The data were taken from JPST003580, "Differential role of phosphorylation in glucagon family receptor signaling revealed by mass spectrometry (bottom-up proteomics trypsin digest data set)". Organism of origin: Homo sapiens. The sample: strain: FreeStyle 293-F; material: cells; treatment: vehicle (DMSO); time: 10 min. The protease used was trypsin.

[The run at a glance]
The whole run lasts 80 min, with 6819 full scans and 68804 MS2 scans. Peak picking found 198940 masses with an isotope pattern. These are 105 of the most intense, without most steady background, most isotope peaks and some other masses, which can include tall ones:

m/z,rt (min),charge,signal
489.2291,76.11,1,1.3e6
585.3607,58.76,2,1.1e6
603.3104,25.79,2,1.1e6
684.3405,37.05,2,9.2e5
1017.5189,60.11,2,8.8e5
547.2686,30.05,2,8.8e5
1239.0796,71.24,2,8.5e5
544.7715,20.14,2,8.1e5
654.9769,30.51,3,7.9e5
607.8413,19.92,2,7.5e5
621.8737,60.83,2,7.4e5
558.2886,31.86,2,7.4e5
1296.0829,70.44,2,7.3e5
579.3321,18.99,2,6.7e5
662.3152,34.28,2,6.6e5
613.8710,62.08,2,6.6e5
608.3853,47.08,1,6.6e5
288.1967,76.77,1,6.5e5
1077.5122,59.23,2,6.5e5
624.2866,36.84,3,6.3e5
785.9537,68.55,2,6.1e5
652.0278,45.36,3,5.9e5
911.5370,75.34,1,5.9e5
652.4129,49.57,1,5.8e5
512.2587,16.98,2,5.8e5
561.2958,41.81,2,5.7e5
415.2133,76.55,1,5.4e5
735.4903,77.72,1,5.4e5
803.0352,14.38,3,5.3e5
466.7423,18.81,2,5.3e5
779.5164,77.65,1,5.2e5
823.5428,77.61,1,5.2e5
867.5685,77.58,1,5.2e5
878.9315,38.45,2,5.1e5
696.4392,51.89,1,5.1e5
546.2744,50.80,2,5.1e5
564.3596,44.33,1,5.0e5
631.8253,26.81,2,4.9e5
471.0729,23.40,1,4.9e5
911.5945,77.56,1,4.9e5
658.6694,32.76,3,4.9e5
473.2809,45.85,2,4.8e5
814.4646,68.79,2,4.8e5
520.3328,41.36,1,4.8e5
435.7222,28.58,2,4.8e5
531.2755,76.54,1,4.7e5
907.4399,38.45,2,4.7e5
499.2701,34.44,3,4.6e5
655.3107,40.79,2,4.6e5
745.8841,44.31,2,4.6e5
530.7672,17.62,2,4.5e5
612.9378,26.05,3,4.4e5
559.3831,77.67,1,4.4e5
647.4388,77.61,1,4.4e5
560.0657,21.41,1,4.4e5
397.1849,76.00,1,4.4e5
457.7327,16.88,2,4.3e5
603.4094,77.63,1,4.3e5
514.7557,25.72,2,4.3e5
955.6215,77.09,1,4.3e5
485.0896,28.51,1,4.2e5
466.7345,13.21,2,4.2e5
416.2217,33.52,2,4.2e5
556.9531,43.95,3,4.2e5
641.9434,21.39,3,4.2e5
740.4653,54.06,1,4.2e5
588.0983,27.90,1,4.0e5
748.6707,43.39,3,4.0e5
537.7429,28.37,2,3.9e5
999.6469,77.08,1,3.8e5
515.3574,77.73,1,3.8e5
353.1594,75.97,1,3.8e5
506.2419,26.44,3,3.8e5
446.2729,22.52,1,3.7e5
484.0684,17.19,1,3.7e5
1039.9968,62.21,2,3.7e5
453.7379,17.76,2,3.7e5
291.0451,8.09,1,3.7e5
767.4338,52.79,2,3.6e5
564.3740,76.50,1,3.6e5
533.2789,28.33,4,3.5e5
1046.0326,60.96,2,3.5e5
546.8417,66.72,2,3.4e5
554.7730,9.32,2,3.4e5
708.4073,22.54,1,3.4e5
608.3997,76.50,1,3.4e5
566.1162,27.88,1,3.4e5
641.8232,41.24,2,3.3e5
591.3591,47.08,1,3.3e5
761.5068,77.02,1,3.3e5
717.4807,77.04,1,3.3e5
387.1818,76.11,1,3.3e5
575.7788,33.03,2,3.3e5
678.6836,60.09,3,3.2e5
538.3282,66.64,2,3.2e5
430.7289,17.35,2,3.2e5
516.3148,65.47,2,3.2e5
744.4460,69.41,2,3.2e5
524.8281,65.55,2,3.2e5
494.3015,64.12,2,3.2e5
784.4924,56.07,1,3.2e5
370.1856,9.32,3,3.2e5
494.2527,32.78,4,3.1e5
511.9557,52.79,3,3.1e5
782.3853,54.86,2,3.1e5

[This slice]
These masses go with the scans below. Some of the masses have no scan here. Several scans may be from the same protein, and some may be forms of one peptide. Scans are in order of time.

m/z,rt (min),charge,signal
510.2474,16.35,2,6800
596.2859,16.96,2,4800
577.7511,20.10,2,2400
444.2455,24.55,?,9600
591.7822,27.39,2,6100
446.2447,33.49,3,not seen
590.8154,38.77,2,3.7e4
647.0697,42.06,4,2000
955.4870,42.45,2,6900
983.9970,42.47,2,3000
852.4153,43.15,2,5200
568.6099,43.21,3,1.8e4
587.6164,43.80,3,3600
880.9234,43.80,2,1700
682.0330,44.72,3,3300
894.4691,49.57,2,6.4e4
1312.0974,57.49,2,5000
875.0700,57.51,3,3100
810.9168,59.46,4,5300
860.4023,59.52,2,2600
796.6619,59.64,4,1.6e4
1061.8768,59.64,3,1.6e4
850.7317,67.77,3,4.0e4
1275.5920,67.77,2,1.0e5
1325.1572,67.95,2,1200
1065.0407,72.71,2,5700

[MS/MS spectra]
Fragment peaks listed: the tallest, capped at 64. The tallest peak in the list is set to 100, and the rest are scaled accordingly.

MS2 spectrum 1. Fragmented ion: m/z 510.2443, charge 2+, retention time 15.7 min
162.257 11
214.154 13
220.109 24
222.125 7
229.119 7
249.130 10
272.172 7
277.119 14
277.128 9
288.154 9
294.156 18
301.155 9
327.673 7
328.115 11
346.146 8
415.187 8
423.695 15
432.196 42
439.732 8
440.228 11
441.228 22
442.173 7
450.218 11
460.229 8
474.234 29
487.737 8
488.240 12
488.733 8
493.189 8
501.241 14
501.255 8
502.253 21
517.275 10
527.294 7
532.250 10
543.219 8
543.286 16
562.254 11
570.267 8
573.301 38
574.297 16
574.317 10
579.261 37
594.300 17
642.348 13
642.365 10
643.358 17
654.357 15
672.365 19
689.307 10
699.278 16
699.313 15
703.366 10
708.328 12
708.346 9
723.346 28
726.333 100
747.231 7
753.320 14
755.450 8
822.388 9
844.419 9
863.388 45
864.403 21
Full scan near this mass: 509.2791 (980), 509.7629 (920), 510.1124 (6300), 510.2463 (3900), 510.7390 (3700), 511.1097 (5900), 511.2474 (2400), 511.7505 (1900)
Peak labels: 450.218 y4, 579.261 y5, 726.333 y6, 863.388 y7, 432.196 y7 2+, 294.156 b2, 441.228 b3, 570.267 b4, 699.313 b5, 708.328 y6-H2O, 501.241 precursor-H2O 2+, 493.189 internal FEES, 543.219 internal HFEE
Call: [+57.0215]-VHFEESSK
Probability: 0.80
Alternatives: other [0.20]
Protein: X-ray repair cross-complementing protein 6 (XRCC6, P12956), if the peptide is right

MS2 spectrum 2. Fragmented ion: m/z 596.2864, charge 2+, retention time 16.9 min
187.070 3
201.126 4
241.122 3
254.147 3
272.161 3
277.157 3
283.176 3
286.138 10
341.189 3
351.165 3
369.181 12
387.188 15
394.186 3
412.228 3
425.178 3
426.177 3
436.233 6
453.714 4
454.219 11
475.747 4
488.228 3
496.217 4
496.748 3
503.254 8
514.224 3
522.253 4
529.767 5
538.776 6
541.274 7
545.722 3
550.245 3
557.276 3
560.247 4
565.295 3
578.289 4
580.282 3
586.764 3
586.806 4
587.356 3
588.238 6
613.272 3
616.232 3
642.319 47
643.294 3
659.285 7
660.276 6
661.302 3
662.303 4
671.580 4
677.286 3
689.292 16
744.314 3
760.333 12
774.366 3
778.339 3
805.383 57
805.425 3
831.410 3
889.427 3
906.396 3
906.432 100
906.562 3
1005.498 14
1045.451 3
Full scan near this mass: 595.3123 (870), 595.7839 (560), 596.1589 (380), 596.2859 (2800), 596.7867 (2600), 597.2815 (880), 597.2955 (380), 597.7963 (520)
Peak labels: 412.228 y3, 541.274 y4, 642.319 y5, 805.383 y6, 906.432 y7, 453.714 y7 2+, 1005.498 y8, 503.254 y8 2+, 538.776 y9 2+, 187.070 b2, 286.138 b3, 387.188 b4, 550.245 b5, 1045.451 b9, 201.126 y2-NH3, 394.186 y6-H2O 2+, 529.767 y9-H2O 2+, 369.181 b4-H2O, 514.224 b9-H2O 2+, 522.253 a5, 254.147 internal AVT-H2O, 272.161 internal AVT, 425.178 internal TEH[+57.0215], 496.217 internal TEH[+57.0215]A, 588.238 internal YTEH[+57.0215]
Call: DAVTYTEH[+57.0215]AK
Probability: 0.70
Alternatives: other [0.30]
Protein: Histone H4 (H4C1, P62805), if the peptide is right

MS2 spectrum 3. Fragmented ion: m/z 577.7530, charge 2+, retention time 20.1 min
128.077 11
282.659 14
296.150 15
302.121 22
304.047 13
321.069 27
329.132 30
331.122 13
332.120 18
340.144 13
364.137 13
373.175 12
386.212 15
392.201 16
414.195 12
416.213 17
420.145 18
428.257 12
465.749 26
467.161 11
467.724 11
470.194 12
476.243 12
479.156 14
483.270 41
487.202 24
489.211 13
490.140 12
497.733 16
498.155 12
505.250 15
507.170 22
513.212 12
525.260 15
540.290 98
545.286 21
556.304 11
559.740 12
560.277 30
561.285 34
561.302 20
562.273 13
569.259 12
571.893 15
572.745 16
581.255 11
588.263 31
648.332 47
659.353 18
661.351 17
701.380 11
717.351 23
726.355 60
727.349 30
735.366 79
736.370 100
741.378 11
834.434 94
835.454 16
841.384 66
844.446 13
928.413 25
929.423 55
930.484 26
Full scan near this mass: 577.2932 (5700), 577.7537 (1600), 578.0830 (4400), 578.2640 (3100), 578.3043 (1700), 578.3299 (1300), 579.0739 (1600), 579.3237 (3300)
Peak labels: 561.302 y5, 648.332 y6, 735.366 y7, 834.434 y8, 497.733 y9 2+, 321.069 b2, 507.170 b4, 717.351 y7-H2O
Call: C[+57.0215]C[+57.0215]VSSGISER
Probability: 0.99
Alternatives: none close
Protein: Gem-associated protein 4 (GEMIN4, P57678)

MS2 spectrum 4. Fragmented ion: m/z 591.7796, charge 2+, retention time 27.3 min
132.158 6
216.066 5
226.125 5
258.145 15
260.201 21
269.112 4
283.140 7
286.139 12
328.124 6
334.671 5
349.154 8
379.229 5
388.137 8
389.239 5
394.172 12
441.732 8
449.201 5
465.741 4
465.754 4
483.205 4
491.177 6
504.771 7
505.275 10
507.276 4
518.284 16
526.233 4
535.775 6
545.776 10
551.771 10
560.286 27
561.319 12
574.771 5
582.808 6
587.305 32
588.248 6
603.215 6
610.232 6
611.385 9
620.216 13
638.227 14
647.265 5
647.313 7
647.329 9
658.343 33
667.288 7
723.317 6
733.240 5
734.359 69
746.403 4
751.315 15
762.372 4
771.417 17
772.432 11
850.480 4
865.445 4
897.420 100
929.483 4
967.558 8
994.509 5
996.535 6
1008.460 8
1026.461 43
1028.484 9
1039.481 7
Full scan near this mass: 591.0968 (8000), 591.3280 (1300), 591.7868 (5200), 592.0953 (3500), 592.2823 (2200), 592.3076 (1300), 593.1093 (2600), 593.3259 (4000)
Peak labels: 260.201 y2, 389.239 y3, 518.284 y4, 647.329 y5, 734.359 y6, 897.420 y7, 1026.461 y8, 286.139 b2, 449.201 b3, 1008.460 y8-H2O, 647.265 b5-H2O, 258.145 a2, 388.137 internal EEE
Call: [+57.0215]-VEYSEEELK
Probability: 0.75
Alternatives: other [0.25]
Protein: X-ray repair cross-complementing protein 6 (XRCC6, P12956), if the peptide is right

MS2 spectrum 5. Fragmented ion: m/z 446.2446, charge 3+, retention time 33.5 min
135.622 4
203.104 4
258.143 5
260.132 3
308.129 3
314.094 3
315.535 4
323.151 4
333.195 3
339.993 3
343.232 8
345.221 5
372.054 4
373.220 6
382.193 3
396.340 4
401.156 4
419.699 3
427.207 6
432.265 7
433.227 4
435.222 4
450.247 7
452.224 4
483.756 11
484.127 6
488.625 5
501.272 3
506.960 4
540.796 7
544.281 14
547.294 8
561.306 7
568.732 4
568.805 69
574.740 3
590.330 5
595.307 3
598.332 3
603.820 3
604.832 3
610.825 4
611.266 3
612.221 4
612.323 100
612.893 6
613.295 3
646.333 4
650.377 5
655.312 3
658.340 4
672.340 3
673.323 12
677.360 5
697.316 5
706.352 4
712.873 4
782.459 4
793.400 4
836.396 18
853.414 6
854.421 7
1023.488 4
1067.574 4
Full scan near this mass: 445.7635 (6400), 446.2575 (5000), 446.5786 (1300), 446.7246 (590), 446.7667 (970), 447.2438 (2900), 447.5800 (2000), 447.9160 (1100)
Peak labels: 432.265 y4, 561.306 y5, 853.414 y7, 427.207 y7 2+, 483.756 y8 2+, 568.805 y10 2+, 612.323 y11 2+, 258.143 b3, 544.281 y5-NH3, 672.340 y6-H2O, 673.323 y6-NH3, 836.396 y7-NH3, 603.820 y11-NH3 2+
Call: ISGLIYEETRGV
Probability: 0.99
Alternatives: none close
Protein: Histone H4 (H4C1, P62805)

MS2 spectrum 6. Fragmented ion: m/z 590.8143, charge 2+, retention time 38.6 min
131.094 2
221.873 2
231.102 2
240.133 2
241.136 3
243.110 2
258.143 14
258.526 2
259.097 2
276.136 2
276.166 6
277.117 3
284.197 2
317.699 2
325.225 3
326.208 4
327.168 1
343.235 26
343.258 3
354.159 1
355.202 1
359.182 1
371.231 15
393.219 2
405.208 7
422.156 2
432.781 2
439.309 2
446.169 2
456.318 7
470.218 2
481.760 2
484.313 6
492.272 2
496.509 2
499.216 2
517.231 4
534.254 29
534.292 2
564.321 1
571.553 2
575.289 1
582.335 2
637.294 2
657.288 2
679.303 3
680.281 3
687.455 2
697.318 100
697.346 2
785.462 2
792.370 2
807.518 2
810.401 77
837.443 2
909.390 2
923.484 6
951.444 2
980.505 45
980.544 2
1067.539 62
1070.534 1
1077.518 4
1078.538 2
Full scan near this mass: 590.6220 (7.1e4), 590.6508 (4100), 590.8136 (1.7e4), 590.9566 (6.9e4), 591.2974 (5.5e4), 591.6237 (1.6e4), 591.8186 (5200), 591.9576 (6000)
Against scan 5, the neutral mass is about 156.10 Da lighter. Recurring here: that scan's b3. Shifted by that mass: that scan's y4 to 276.166 (y2 here), y5 to 405.208 (y3 here), y7 to 697.318 (y5 here).
Peak labels: 276.166 y2, 405.208 y3, 534.254 y4, 697.318 y5, 810.401 y6, 923.484 y7, 980.505 y8, 1067.539 y9, 258.143 b3, 371.231 b4, 484.313 b5, 517.231 y4-NH3, 679.303 y5-H2O, 680.281 y5-NH3, 481.760 y8-H2O 2+, 240.133 b3-H2O, 343.235 a4, 456.318 a5, 284.197 internal GLI, 422.156 internal YEE
Call: ISGLIYEETR
Probability: 0.99
Alternatives: none close
Protein: Histone H4 (H4C1, P62805)

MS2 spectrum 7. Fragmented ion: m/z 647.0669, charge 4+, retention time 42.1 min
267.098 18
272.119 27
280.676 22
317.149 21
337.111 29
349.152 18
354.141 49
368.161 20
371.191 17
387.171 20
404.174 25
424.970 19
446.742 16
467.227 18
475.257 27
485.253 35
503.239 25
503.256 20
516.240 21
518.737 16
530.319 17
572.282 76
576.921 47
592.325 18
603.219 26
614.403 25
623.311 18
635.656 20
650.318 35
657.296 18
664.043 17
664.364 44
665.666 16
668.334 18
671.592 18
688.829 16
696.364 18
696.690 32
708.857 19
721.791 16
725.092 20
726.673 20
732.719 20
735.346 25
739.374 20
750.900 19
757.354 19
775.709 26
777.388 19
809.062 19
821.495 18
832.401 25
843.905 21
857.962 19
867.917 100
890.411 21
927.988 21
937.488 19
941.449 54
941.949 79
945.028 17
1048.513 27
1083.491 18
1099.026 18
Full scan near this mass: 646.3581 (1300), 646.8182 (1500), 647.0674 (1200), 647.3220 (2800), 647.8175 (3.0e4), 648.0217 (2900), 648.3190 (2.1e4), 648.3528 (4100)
Peak labels: 485.253 y4, 572.282 y5, 735.346 y6, 708.857 y12 2+, 832.401 y14 2+, 867.917 y15 2+, 941.449 y16 2+, 1048.513 y18 2+, 1099.026 y19 2+, 371.191 b4-H2O, 941.949 y16 2+ iso1
Call: SLSTTN[+0.9840]VFAC[+57.0215]SDRPTVIYSSNHK
Probability: 0.50
Alternatives: SLSTTNVFAC[+57.0215]SDRPTVIYSSNHK selected as M+1 [0.35]; other [0.15]
Either deamidation, or the instrument picked a heavier isotope.
Protein: DNA damage-binding protein 1 (DDB1, Q16531)

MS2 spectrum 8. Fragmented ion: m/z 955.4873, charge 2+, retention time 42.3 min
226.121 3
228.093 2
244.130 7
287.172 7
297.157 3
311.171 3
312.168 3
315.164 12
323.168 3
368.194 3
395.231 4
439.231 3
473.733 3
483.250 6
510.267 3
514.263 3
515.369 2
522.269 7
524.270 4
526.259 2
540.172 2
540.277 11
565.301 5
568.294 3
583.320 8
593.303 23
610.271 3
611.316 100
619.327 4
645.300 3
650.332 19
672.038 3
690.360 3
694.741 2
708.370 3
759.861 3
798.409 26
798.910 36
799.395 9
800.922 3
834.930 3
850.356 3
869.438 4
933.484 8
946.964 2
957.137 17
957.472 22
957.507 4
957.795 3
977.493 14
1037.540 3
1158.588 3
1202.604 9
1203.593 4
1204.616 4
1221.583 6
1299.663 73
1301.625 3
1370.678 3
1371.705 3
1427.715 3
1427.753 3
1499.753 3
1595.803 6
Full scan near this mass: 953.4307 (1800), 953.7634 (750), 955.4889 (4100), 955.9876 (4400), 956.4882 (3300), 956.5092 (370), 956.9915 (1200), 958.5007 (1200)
Peak labels: 395.231 y3, 524.270 y4, 977.493 y8, 1202.604 y10, 1299.663 y11, 650.332 y11 2+, 1370.678 y12, 1427.715 y13, 1595.803 y15, 798.409 y15 2+, 869.438 y17 2+, 244.130 b3, 315.164 b4, 483.250 b6, 540.277 b7, 611.316 b8, 708.370 b9, 933.484 b11, 1158.588 b13, 226.121 b3-H2O, 297.157 b4-H2O, 522.269 b7-H2O, 593.303 b8-H2O, 690.360 b9-H2O, 287.172 a4, 583.320 a8, 946.964 precursor-NH3 2+, 311.171 internal AAPA, 323.168 internal PPQ, 798.910 y15 2+ iso1
Call: ATAAPAGAPPQPQDLEFTK
Probability: 0.99
Alternatives: none close
Protein: Cytochrome b-c1 complex subunit 2, mitochondrial (UQCRC2, P22695)

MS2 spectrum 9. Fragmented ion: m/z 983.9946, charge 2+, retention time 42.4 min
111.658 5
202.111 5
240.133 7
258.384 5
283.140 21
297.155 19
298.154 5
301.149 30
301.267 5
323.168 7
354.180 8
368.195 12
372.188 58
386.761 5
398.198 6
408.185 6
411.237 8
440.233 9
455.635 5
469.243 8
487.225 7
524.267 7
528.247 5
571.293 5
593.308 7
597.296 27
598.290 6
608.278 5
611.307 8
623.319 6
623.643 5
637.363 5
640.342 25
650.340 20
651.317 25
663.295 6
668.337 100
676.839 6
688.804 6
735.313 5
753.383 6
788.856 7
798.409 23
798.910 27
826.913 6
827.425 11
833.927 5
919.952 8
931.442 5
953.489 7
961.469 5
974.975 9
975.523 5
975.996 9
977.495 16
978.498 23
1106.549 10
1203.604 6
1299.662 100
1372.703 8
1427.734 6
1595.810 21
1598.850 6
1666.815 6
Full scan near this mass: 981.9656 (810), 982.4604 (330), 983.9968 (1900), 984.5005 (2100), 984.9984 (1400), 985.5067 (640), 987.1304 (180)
Relative to scan 8, this peptide measures about 57.01 Da heavier. Recurring here: that scan's y4, y8, y11, y11 2+, y13, y15 and y15 2+. Shifted by that mass: that scan's b3 to 301.149, b4 to 372.188, b7 to 597.296, b8 to 668.337.
Peak labels: 524.267 y4, 637.363 y5, 977.495 y8, 1299.662 y11, 650.340 y11 2+, 1427.734 y13, 1595.810 y15, 798.409 y15 2+, 1666.815 y16, 833.927 y16 2+, 919.952 y18 2+, 301.149 b3, 372.188 b4, 469.243 b5, 597.296 b7, 668.337 b8, 676.839 y12-H2O 2+, 283.140 b3-H2O, 354.180 b4-H2O, 640.342 a8, 974.975 precursor-H2O 2+, 240.133 internal AAP, 297.155 internal APAG, 798.910 y15 2+ iso1
Call: [+57.0215]-ATAAPAGAPPQPQDLEFTK
Probability: 0.85
Alternatives: other [0.15]
Protein: Cytochrome b-c1 complex subunit 2, mitochondrial (UQCRC2, P22695)

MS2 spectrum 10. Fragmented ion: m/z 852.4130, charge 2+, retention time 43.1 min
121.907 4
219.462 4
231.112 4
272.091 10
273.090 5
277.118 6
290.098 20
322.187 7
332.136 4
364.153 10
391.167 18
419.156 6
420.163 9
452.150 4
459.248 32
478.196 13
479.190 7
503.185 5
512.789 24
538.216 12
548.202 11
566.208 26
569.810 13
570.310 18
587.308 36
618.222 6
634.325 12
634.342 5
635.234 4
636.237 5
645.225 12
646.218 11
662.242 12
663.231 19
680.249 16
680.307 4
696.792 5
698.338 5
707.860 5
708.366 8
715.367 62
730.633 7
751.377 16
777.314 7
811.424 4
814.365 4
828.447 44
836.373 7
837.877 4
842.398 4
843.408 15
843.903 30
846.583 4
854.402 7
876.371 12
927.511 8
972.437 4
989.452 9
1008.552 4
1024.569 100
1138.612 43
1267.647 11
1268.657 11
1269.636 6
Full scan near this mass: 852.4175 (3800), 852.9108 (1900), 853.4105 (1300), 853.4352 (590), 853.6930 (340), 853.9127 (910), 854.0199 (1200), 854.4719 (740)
Peak labels: 322.187 y2, 459.248 y3, 587.308 y4, 715.367 y5, 828.447 y6, 927.511 y7, 1024.569 y8, 512.789 y8 2+, 1138.612 y9, 569.810 y9 2+, 1267.647 y10, 634.325 y10 2+, 707.860 y11 2+, 751.377 y12 2+, 290.098 b3, 566.208 b5, 680.249 b6, 777.314 b7, 876.371 b8, 989.452 b9, 698.338 y5-NH3, 811.424 y6-NH3, 272.091 b3-H2O, 419.156 b4-H2O, 548.202 b5-H2O, 662.242 b6-H2O, 663.231 b6-NH3, 972.437 b9-NH3, 538.216 a5, 843.408 precursor-H2O 2+, 843.903 precursor-NH3 2+, 277.118 internal FE, 364.153 internal SFE, 478.196 internal SFEN, 708.366 y11 2+ iso1, 1268.657 y10 iso1
Call: SDSFENPVLQQHFR
Probability: 0.99
Alternatives: none close
Protein: X-ray repair cross-complementing protein 6 (XRCC6, P12956)

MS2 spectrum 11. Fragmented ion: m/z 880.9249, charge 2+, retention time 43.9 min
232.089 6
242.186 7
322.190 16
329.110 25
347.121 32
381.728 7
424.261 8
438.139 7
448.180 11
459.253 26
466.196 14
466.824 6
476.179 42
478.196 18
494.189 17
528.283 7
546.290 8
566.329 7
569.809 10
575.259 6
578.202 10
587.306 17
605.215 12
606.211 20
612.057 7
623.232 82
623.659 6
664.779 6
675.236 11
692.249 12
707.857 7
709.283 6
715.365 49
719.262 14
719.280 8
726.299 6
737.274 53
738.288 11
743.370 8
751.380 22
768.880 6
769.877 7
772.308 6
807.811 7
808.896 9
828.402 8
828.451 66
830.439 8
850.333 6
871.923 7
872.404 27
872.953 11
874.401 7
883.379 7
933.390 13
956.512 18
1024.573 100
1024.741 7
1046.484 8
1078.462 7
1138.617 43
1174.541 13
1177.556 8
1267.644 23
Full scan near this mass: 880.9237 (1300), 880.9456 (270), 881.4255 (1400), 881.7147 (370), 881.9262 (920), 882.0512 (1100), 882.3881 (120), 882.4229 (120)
Compared with scan 10, this peptide measures about 57.02 Da heavier. Shared peaks include scan 10's y5, y6, y8, y9, y9 2+, y10, y11 2+ and y12 2+. Moved by the same mass: scan 10's b3 to 347.121, b5 to 623.232, b6 to 737.274, b8 to 933.390, b9 to 1046.484.
Peak labels: 322.190 y2, 459.253 y3, 587.306 y4, 715.365 y5, 828.451 y6, 1024.573 y8, 1138.617 y9, 569.809 y9 2+, 1267.644 y10, 707.857 y11 2+, 751.380 y12 2+, 808.896 y13 2+, 347.121 b3, 494.189 b4, 623.232 b5, 737.274 b6, 933.390 b8, 1046.484 b9, 1174.541 b10, 329.110 b3-H2O, 476.179 b4-H2O, 605.215 b5-H2O, 719.262 b6-H2O, 232.089 a2, 466.196 a4, 709.283 a6, 871.923 precursor-H2O 2+, 872.404 precursor-NH3 2+, 478.196 internal SFEN, 566.329 internal PVLQQ
Call: [+57.0215]-SDSFENPVLQQHFR
Probability: 0.90
Alternatives: none close
Protein: X-ray repair cross-complementing protein 6 (XRCC6, P12956)

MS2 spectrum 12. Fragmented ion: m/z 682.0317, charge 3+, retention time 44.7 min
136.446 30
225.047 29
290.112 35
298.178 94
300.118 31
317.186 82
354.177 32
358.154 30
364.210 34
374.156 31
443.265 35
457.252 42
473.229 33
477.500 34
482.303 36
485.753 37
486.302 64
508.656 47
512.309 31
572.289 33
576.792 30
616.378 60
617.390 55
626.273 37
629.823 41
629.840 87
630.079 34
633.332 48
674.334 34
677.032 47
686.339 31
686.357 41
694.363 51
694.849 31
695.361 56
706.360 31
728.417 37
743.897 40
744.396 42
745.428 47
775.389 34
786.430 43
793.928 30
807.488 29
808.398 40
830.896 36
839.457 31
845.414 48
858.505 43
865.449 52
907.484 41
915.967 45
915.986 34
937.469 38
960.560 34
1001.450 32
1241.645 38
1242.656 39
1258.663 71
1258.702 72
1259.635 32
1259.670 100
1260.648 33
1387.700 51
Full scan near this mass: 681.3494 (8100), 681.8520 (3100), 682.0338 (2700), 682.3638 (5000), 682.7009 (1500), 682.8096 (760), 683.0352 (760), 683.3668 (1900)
Peak labels: 616.378 y5, 745.428 y6, 858.505 y7, 1258.663 y11, 629.840 y11 2+, 1387.700 y12, 694.363 y12 2+, 743.897 y13 2+, 808.398 y14 2+, 786.430 b7, 364.210 y6-H2O 2+, 1241.645 y11-NH3, 298.178 b3-H2O, 865.449 b8-H2O, 300.118 internal PSD, 744.396 y13 2+ iso1, 1242.656 y11-NH3 iso1, 1259.670 y11 iso1
Call: TITLEVEPSDTIENVK[+57.0215]AK
Probability: 0.25
Alternatives: TITLEVEPSDTIENVKAK[+57.0215] [0.05]; other [0.70]
Same sequence; the site is what is uncertain.
Protein: Ubiquitin-ribosomal protein eS31 fusion protein (RPS27A, P62979) (or a close relative), if the peptide is right

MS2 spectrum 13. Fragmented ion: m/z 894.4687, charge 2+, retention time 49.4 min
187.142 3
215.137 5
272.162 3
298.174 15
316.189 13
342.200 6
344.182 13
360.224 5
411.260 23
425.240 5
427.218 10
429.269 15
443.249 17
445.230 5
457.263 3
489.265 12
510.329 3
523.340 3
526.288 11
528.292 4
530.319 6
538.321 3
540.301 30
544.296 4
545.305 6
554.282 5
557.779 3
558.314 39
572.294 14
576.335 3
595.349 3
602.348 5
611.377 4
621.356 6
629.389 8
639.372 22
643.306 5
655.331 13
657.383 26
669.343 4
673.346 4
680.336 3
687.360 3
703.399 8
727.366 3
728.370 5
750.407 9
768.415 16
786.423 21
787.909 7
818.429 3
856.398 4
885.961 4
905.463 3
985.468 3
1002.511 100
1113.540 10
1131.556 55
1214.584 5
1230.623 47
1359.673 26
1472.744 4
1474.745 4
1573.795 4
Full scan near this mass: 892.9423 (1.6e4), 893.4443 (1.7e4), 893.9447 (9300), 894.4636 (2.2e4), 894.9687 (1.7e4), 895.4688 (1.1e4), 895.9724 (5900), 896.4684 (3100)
Peak labels: 360.224 y3, 489.265 y4, 602.348 y5, 703.399 y6, 818.429 y7, 905.463 y8, 1002.511 y9, 1131.556 y10, 1230.623 y11, 1359.673 y12, 680.336 y12 2+, 1472.744 y13, 1573.795 y14, 215.137 b2, 316.189 b3, 429.269 b4, 558.314 b5, 657.383 b6, 786.423 b7, 1113.540 y10-H2O, 728.370 y13-NH3 2+, 298.174 b3-H2O, 411.260 b4-H2O, 540.301 b5-H2O, 639.372 b6-H2O, 768.415 b7-H2O, 187.142 a2, 530.319 a5, 629.389 a6, 885.961 precursor-NH3 2+, 342.200 internal LEV, 344.182 internal TLE, 443.249 internal TLEV, 457.263 internal ITLE
Call: TITLEVEPSDTIENVK
Probability: 0.99
Alternatives: none close
Protein: Ubiquitin-ribosomal protein eS31 fusion protein (RPS27A, P62979) (or a close relative)

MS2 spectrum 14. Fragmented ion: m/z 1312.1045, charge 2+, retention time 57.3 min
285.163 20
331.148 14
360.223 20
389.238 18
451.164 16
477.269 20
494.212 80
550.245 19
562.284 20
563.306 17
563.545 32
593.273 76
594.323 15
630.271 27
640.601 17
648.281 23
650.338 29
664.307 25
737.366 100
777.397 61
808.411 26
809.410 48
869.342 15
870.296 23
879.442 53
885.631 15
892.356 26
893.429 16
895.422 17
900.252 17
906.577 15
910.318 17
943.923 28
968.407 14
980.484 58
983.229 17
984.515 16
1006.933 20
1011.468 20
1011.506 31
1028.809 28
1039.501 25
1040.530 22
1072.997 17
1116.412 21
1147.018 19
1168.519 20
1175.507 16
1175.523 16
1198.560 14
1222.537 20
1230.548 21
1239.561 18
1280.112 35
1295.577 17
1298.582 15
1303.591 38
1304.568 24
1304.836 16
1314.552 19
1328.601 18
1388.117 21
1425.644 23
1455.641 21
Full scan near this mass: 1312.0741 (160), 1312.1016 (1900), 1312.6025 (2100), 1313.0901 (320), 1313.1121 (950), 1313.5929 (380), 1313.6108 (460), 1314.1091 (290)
Peak labels: 389.238 y3, 563.306 y5, 650.338 y6, 737.366 y7, 808.411 y8, 879.442 y9, 980.484 y10, 1198.560 y12, 1455.641 y14, 1147.018 y21 2+, 331.148 b2, 494.212 b3, 593.273 b4, 664.307 b5, 777.397 b6, 1039.501 b8, 1168.519 b9, 1425.644 b11, 1303.591 precursor-NH3 2+
Call: [+57.0215]-LC[+57.0215]YVALDFEQEM[+15.9949]ATAASSSSLEK
Probability: 0.90
Alternatives: none close
Protein: Actin, cytoplasmic 1 (ACTB, P60709) (or a close relative)

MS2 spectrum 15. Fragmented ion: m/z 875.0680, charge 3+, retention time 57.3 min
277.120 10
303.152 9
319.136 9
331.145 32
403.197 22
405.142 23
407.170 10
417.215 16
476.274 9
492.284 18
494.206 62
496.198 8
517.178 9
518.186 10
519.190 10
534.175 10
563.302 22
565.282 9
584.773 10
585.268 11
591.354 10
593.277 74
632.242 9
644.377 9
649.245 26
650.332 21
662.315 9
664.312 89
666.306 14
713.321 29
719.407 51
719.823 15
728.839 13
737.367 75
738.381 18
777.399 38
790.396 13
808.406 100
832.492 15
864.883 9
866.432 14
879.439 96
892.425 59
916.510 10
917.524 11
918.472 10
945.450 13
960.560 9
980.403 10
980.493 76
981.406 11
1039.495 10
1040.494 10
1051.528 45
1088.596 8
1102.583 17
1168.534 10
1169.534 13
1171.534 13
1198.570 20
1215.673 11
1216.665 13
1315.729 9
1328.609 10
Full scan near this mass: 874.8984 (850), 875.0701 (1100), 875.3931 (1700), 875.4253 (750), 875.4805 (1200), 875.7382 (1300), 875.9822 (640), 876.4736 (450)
Same neutral mass as scan 14, in a different charge state and at about the same time. Shared peaks include that scan's b9, y5, y6, y7, y8, y9, y10 and y12.
Peak labels: 476.274 y4, 563.302 y5, 650.332 y6, 737.367 y7, 808.406 y8, 879.439 y9, 980.493 y10, 1051.528 y11, 1198.570 y12, 331.145 b2, 494.206 b3, 593.277 b4, 664.312 b5, 777.399 b6, 892.425 b7, 1039.495 b8, 1168.534 b9, 790.396 y8-H2O, 719.823 y14-NH3 2+, 303.152 a2, 565.282 a4, 277.120 internal FE, 405.142 internal QEM[+15.9949], 1040.494 b8 iso1, 1169.534 b9 iso1
Call: [+57.0215]-LC[+57.0215]YVALDFEQEM[+15.9949]ATAASSSSLEK
Probability: 0.90
Alternatives: none close
Protein: Actin, cytoplasmic 1 (ACTB, P60709) (or a close relative)

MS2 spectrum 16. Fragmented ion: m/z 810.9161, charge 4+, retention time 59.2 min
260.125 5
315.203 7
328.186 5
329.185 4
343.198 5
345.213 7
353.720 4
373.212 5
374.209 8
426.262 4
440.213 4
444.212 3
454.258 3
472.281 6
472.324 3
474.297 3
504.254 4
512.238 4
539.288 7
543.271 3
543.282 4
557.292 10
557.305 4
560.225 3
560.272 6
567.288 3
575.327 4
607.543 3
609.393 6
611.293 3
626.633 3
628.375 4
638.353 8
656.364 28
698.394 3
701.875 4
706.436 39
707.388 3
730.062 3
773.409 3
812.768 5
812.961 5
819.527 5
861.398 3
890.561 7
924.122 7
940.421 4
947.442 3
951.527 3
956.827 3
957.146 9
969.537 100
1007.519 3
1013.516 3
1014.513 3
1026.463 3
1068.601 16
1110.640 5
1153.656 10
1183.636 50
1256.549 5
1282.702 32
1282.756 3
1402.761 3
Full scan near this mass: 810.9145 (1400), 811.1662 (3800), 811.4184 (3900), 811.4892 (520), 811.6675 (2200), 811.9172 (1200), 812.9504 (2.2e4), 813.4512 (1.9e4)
Peak labels: -
Call: none found

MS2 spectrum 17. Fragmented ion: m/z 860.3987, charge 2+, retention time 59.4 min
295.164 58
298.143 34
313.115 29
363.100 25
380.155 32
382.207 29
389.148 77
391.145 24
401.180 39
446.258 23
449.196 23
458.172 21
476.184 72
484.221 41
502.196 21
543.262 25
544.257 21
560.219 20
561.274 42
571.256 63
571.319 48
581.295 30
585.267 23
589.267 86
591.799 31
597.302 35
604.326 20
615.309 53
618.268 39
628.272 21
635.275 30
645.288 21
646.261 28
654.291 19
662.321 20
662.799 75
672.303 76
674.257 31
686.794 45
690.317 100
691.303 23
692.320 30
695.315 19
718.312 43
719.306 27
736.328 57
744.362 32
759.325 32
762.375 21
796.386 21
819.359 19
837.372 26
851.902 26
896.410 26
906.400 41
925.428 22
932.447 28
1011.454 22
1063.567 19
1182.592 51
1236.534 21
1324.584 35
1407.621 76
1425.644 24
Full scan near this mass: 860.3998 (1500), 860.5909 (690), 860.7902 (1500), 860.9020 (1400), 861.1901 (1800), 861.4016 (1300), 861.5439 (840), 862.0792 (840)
Peak labels: 295.164 y2, 581.295 y5, 796.386 y7, 389.148 b3, 476.184 b4, 589.267 b5, 690.317 b6, 1011.454 b9, 1324.584 b12, 1425.644 b13, 692.320 y6-NH3, 925.428 y8-H2O, 458.172 b4-H2O, 571.256 b5-H2O, 672.303 b6-H2O, 759.325 b7-H2O, 906.400 b8-H2O, 1236.534 b11-NH3, 1407.621 b13-H2O, 561.274 a5, 662.321 a6, 851.902 precursor-NH3 2+, 363.100 internal C[+57.0215]DS, 401.180 internal SQNA
Call: LC[+57.0215]DSLTSFSQNATLY
Probability: 0.99
Alternatives: none close
Protein: Gem-associated protein 4 (GEMIN4, P57678)

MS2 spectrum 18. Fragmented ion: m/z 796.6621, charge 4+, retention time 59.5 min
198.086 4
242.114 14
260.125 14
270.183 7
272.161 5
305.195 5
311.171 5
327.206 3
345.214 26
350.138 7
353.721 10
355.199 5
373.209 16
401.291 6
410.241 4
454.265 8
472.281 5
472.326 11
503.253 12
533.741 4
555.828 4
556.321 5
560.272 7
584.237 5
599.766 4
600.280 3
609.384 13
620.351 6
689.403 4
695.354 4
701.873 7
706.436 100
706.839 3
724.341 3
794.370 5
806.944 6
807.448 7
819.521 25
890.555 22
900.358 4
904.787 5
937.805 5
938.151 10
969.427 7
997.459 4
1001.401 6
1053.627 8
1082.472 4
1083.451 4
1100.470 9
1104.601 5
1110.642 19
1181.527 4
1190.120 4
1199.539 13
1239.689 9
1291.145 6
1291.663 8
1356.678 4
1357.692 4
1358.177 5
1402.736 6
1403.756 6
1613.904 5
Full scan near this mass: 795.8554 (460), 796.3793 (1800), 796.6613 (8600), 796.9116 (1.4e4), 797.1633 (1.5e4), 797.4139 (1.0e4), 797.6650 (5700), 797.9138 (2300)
Peak labels: 401.291 y3, 472.326 y4, 609.384 y5, 305.195 y5 2+, 706.436 y6, 353.721 y6 2+, 819.521 y7, 890.555 y8, 1053.627 y9, 1110.642 y10, 555.828 y10 2+, 1239.689 y11, 620.351 y11 2+, 1402.736 y12, 701.873 y12 2+, 806.944 y14 2+, 1190.120 y22 2+, 1291.145 y24 2+, 937.805 y26 3+, 260.125 b3, 373.209 b4, 472.281 b5, 1356.678 b26 2+, 904.787 b26 3+, 689.403 y6-NH3, 345.214 y6-NH3 2+, 242.114 b3-H2O, 355.199 b4-H2O, 454.265 b5-H2O, 270.183 internal GIV, 272.161 internal TGI, 350.138 internal YEG, 503.253 internal PIYE, 560.272 internal PIYEG, 807.448 y14 2+ iso1
Call: TTGIVMDSGDGVTHTVPIYEGYALPHAILR
Probability: 0.99
Alternatives: none close
Protein: Actin, cytoplasmic 1 (ACTB, P60709) (or a close relative)

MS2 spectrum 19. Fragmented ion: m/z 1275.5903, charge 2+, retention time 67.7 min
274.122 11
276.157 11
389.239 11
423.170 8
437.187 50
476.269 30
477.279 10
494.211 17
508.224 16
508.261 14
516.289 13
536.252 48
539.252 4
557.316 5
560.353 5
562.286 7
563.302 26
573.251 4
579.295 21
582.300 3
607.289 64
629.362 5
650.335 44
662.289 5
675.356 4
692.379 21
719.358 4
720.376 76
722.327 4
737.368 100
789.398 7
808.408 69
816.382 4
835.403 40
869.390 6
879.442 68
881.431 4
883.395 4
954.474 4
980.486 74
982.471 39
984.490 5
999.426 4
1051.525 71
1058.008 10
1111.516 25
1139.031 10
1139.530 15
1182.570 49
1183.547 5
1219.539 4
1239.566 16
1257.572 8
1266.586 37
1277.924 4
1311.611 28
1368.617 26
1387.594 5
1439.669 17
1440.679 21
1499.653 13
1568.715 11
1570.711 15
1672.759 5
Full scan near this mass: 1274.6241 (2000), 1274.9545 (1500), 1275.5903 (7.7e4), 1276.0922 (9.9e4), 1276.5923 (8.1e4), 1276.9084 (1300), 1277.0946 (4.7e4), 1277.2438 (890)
Against scan 15, this peptide measures about 73.02 Da lighter. The peaks in common include that scan's y4, y5, y6, y7, y8, y9, y10 and y11.
Peak labels: 276.157 y2, 389.239 y3, 476.269 y4, 563.302 y5, 650.335 y6, 737.368 y7, 808.408 y8, 879.442 y9, 980.486 y10, 1051.525 y11, 1182.570 y12, 1311.611 y13, 1439.669 y14, 1568.715 y15, 1139.031 y21 2+, 274.122 b2, 437.187 b3, 536.252 b4, 607.289 b5, 720.376 b6, 835.403 b7, 982.471 b8, 1111.516 b9, 1239.566 b10, 1368.617 b11, 1499.653 b12, 1570.711 b13, 719.358 y7-H2O, 508.261 a4, 579.295 a5, 692.379 a6, 954.474 a8, 1266.586 precursor-H2O 2+, 423.170 internal C[+57.0215]YV, 494.211 internal C[+57.0215]YVA, 1139.530 y21 2+ iso1, 1440.679 y14 iso1
Call: LC[+57.0215]YVALDFEQEMATAASSSSLEK
Probability: 0.99
Alternatives: none close
Protein: Actin, cytoplasmic 1 (ACTB, P60709) (or a close relative)

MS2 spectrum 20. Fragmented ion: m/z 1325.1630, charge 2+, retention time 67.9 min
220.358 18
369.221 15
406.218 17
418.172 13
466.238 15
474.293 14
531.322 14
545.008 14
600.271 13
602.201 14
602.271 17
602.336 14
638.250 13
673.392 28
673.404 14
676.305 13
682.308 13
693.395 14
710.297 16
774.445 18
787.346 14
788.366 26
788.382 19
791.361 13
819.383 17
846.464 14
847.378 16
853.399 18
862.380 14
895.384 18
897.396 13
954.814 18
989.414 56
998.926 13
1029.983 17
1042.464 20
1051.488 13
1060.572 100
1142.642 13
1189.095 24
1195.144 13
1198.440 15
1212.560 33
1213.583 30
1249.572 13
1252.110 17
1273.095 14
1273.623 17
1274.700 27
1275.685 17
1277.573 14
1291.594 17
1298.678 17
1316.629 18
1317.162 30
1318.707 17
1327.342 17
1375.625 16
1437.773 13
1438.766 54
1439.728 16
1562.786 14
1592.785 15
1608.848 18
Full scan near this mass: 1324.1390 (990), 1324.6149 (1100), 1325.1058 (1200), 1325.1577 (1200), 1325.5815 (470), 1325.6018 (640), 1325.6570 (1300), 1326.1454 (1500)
Peak labels: 474.293 y4, 531.322 y5, 673.392 y7, 774.445 y8, 1060.572 y11, 1274.700 y13, 1437.773 y14, 1189.095 y23 2+, 638.250 b6, 895.384 b9, 1042.464 b10, 1212.560 b12, 1375.625 b13, 418.172 b4-H2O, 1316.629 precursor-NH3 2+
Call: NASYSDSGLFGIYTISQATAAGDVIK
Probability: 0.90
Alternatives: none close
Protein: Cytochrome b-c1 complex subunit 2, mitochondrial (UQCRC2, P22695)

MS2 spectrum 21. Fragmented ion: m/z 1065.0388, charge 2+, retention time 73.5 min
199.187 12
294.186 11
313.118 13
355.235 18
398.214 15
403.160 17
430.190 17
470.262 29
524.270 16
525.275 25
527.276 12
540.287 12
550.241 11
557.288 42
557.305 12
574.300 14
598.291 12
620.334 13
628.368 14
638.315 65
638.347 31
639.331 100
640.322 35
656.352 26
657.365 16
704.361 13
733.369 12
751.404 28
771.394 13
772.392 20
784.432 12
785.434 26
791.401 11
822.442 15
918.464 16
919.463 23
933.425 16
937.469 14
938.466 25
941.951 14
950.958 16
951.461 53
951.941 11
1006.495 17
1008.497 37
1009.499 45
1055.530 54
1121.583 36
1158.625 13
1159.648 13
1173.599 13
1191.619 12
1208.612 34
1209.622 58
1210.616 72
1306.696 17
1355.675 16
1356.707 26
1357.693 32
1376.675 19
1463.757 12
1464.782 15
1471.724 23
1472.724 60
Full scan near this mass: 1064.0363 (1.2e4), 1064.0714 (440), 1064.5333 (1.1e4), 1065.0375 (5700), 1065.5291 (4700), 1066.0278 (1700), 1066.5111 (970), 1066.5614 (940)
Peak labels: 557.288 y5, 791.401 y7, 919.463 y8, 1006.495 y9, 557.305 b5, 822.442 b15 2+, 656.352 y12-H2O 2+
Call: HKGHPQDPLLSQFSAMAHK
Probability: 0.60
Alternatives: other [0.40]
Protein: Gem-associated protein 4 (GEMIN4, P57678), if the peptide is right

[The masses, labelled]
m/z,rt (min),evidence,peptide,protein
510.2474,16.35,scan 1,[+57.0215]-VHFEESSK (uncertain),"XRCC6, if the peptide is right"
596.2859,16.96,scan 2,DAVTYTEH[+57.0215]AK (uncertain),"H4C1, if the peptide is right"
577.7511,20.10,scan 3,C[+57.0215]C[+57.0215]VSSGISER,GEMIN4
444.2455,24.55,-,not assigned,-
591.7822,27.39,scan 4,[+57.0215]-VEYSEEELK (uncertain),"XRCC6, if the peptide is right"
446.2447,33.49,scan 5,ISGLIYEETRGV,H4C1
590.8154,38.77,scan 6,ISGLIYEETR,H4C1
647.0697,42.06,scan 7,SLSTTN[+0.9840]VFAC[+57.0215]SDRPTVIYSSNHK (uncertain),DDB1
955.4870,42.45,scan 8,ATAAPAGAPPQPQDLEFTK,UQCRC2
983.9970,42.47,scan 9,[+57.0215]-ATAAPAGAPPQPQDLEFTK,UQCRC2
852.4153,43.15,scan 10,SDSFENPVLQQHFR,XRCC6
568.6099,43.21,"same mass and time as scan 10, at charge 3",SDSFENPVLQQHFR,XRCC6
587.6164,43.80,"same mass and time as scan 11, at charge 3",[+57.0215]-SDSFENPVLQQHFR,XRCC6
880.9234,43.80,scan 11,[+57.0215]-SDSFENPVLQQHFR,XRCC6
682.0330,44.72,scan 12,TITLEVEPSDTIENVK[+57.0215]AK (only a guess),"RPS27A (or a close relative), if the peptide is right"
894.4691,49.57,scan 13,TITLEVEPSDTIENVK,RPS27A (or a close relative)
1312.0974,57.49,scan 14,[+57.0215]-LC[+57.0215]YVALDFEQEM[+15.9949]ATAASSSSLEK,ACTB (or a close relative)
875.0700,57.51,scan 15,[+57.0215]-LC[+57.0215]YVALDFEQEM[+15.9949]ATAASSSSLEK,ACTB (or a close relative)
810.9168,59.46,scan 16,not assigned,-
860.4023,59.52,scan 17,LC[+57.0215]DSLTSFSQNATLY,GEMIN4
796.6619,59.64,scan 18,TTGIVMDSGDGVTHTVPIYEGYALPHAILR,ACTB (or a close relative)
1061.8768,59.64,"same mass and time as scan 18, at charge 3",TTGIVMDSGDGVTHTVPIYEGYALPHAILR,ACTB (or a close relative)
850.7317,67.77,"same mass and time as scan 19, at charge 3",LC[+57.0215]YVALDFEQEMATAASSSSLEK,ACTB (or a close relative)
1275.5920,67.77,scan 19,LC[+57.0215]YVALDFEQEMATAASSSSLEK,ACTB (or a close relative)
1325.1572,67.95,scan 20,NASYSDSGLFGIYTISQATAAGDVIK,UQCRC2
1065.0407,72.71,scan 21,HKGHPQDPLLSQFSAMAHK (uncertain),"GEMIN4, if the peptide is right"

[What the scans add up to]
- Scans 3 and 17: 2 peptides of Gem-associated protein 4 (GEMIN4, P57678). These scans cover residues 348-362 and 822-831 of its 1058 residues. Scan 21 may belong here too.
- Scans 5 and 6: 2 peptides of Histone H4 (H4C1, P62805). These scans cover residues 47-58 of its 103 residues. Scan 2 may belong here too.
- Scans 8, 9 and 20: 2 peptides of Cytochrome b-c1 complex subunit 2, mitochondrial (UQCRC2, P22695). These scans cover residues 24-42 and 327-352 of its 453 residues.
- Scans 14, 15, 18 and 19: 2 peptides of Actin, cytoplasmic 1 (ACTB, P60709). These scans cover residues 148-177 and 216-238 of its 375 residues. Each could also come from a close relative.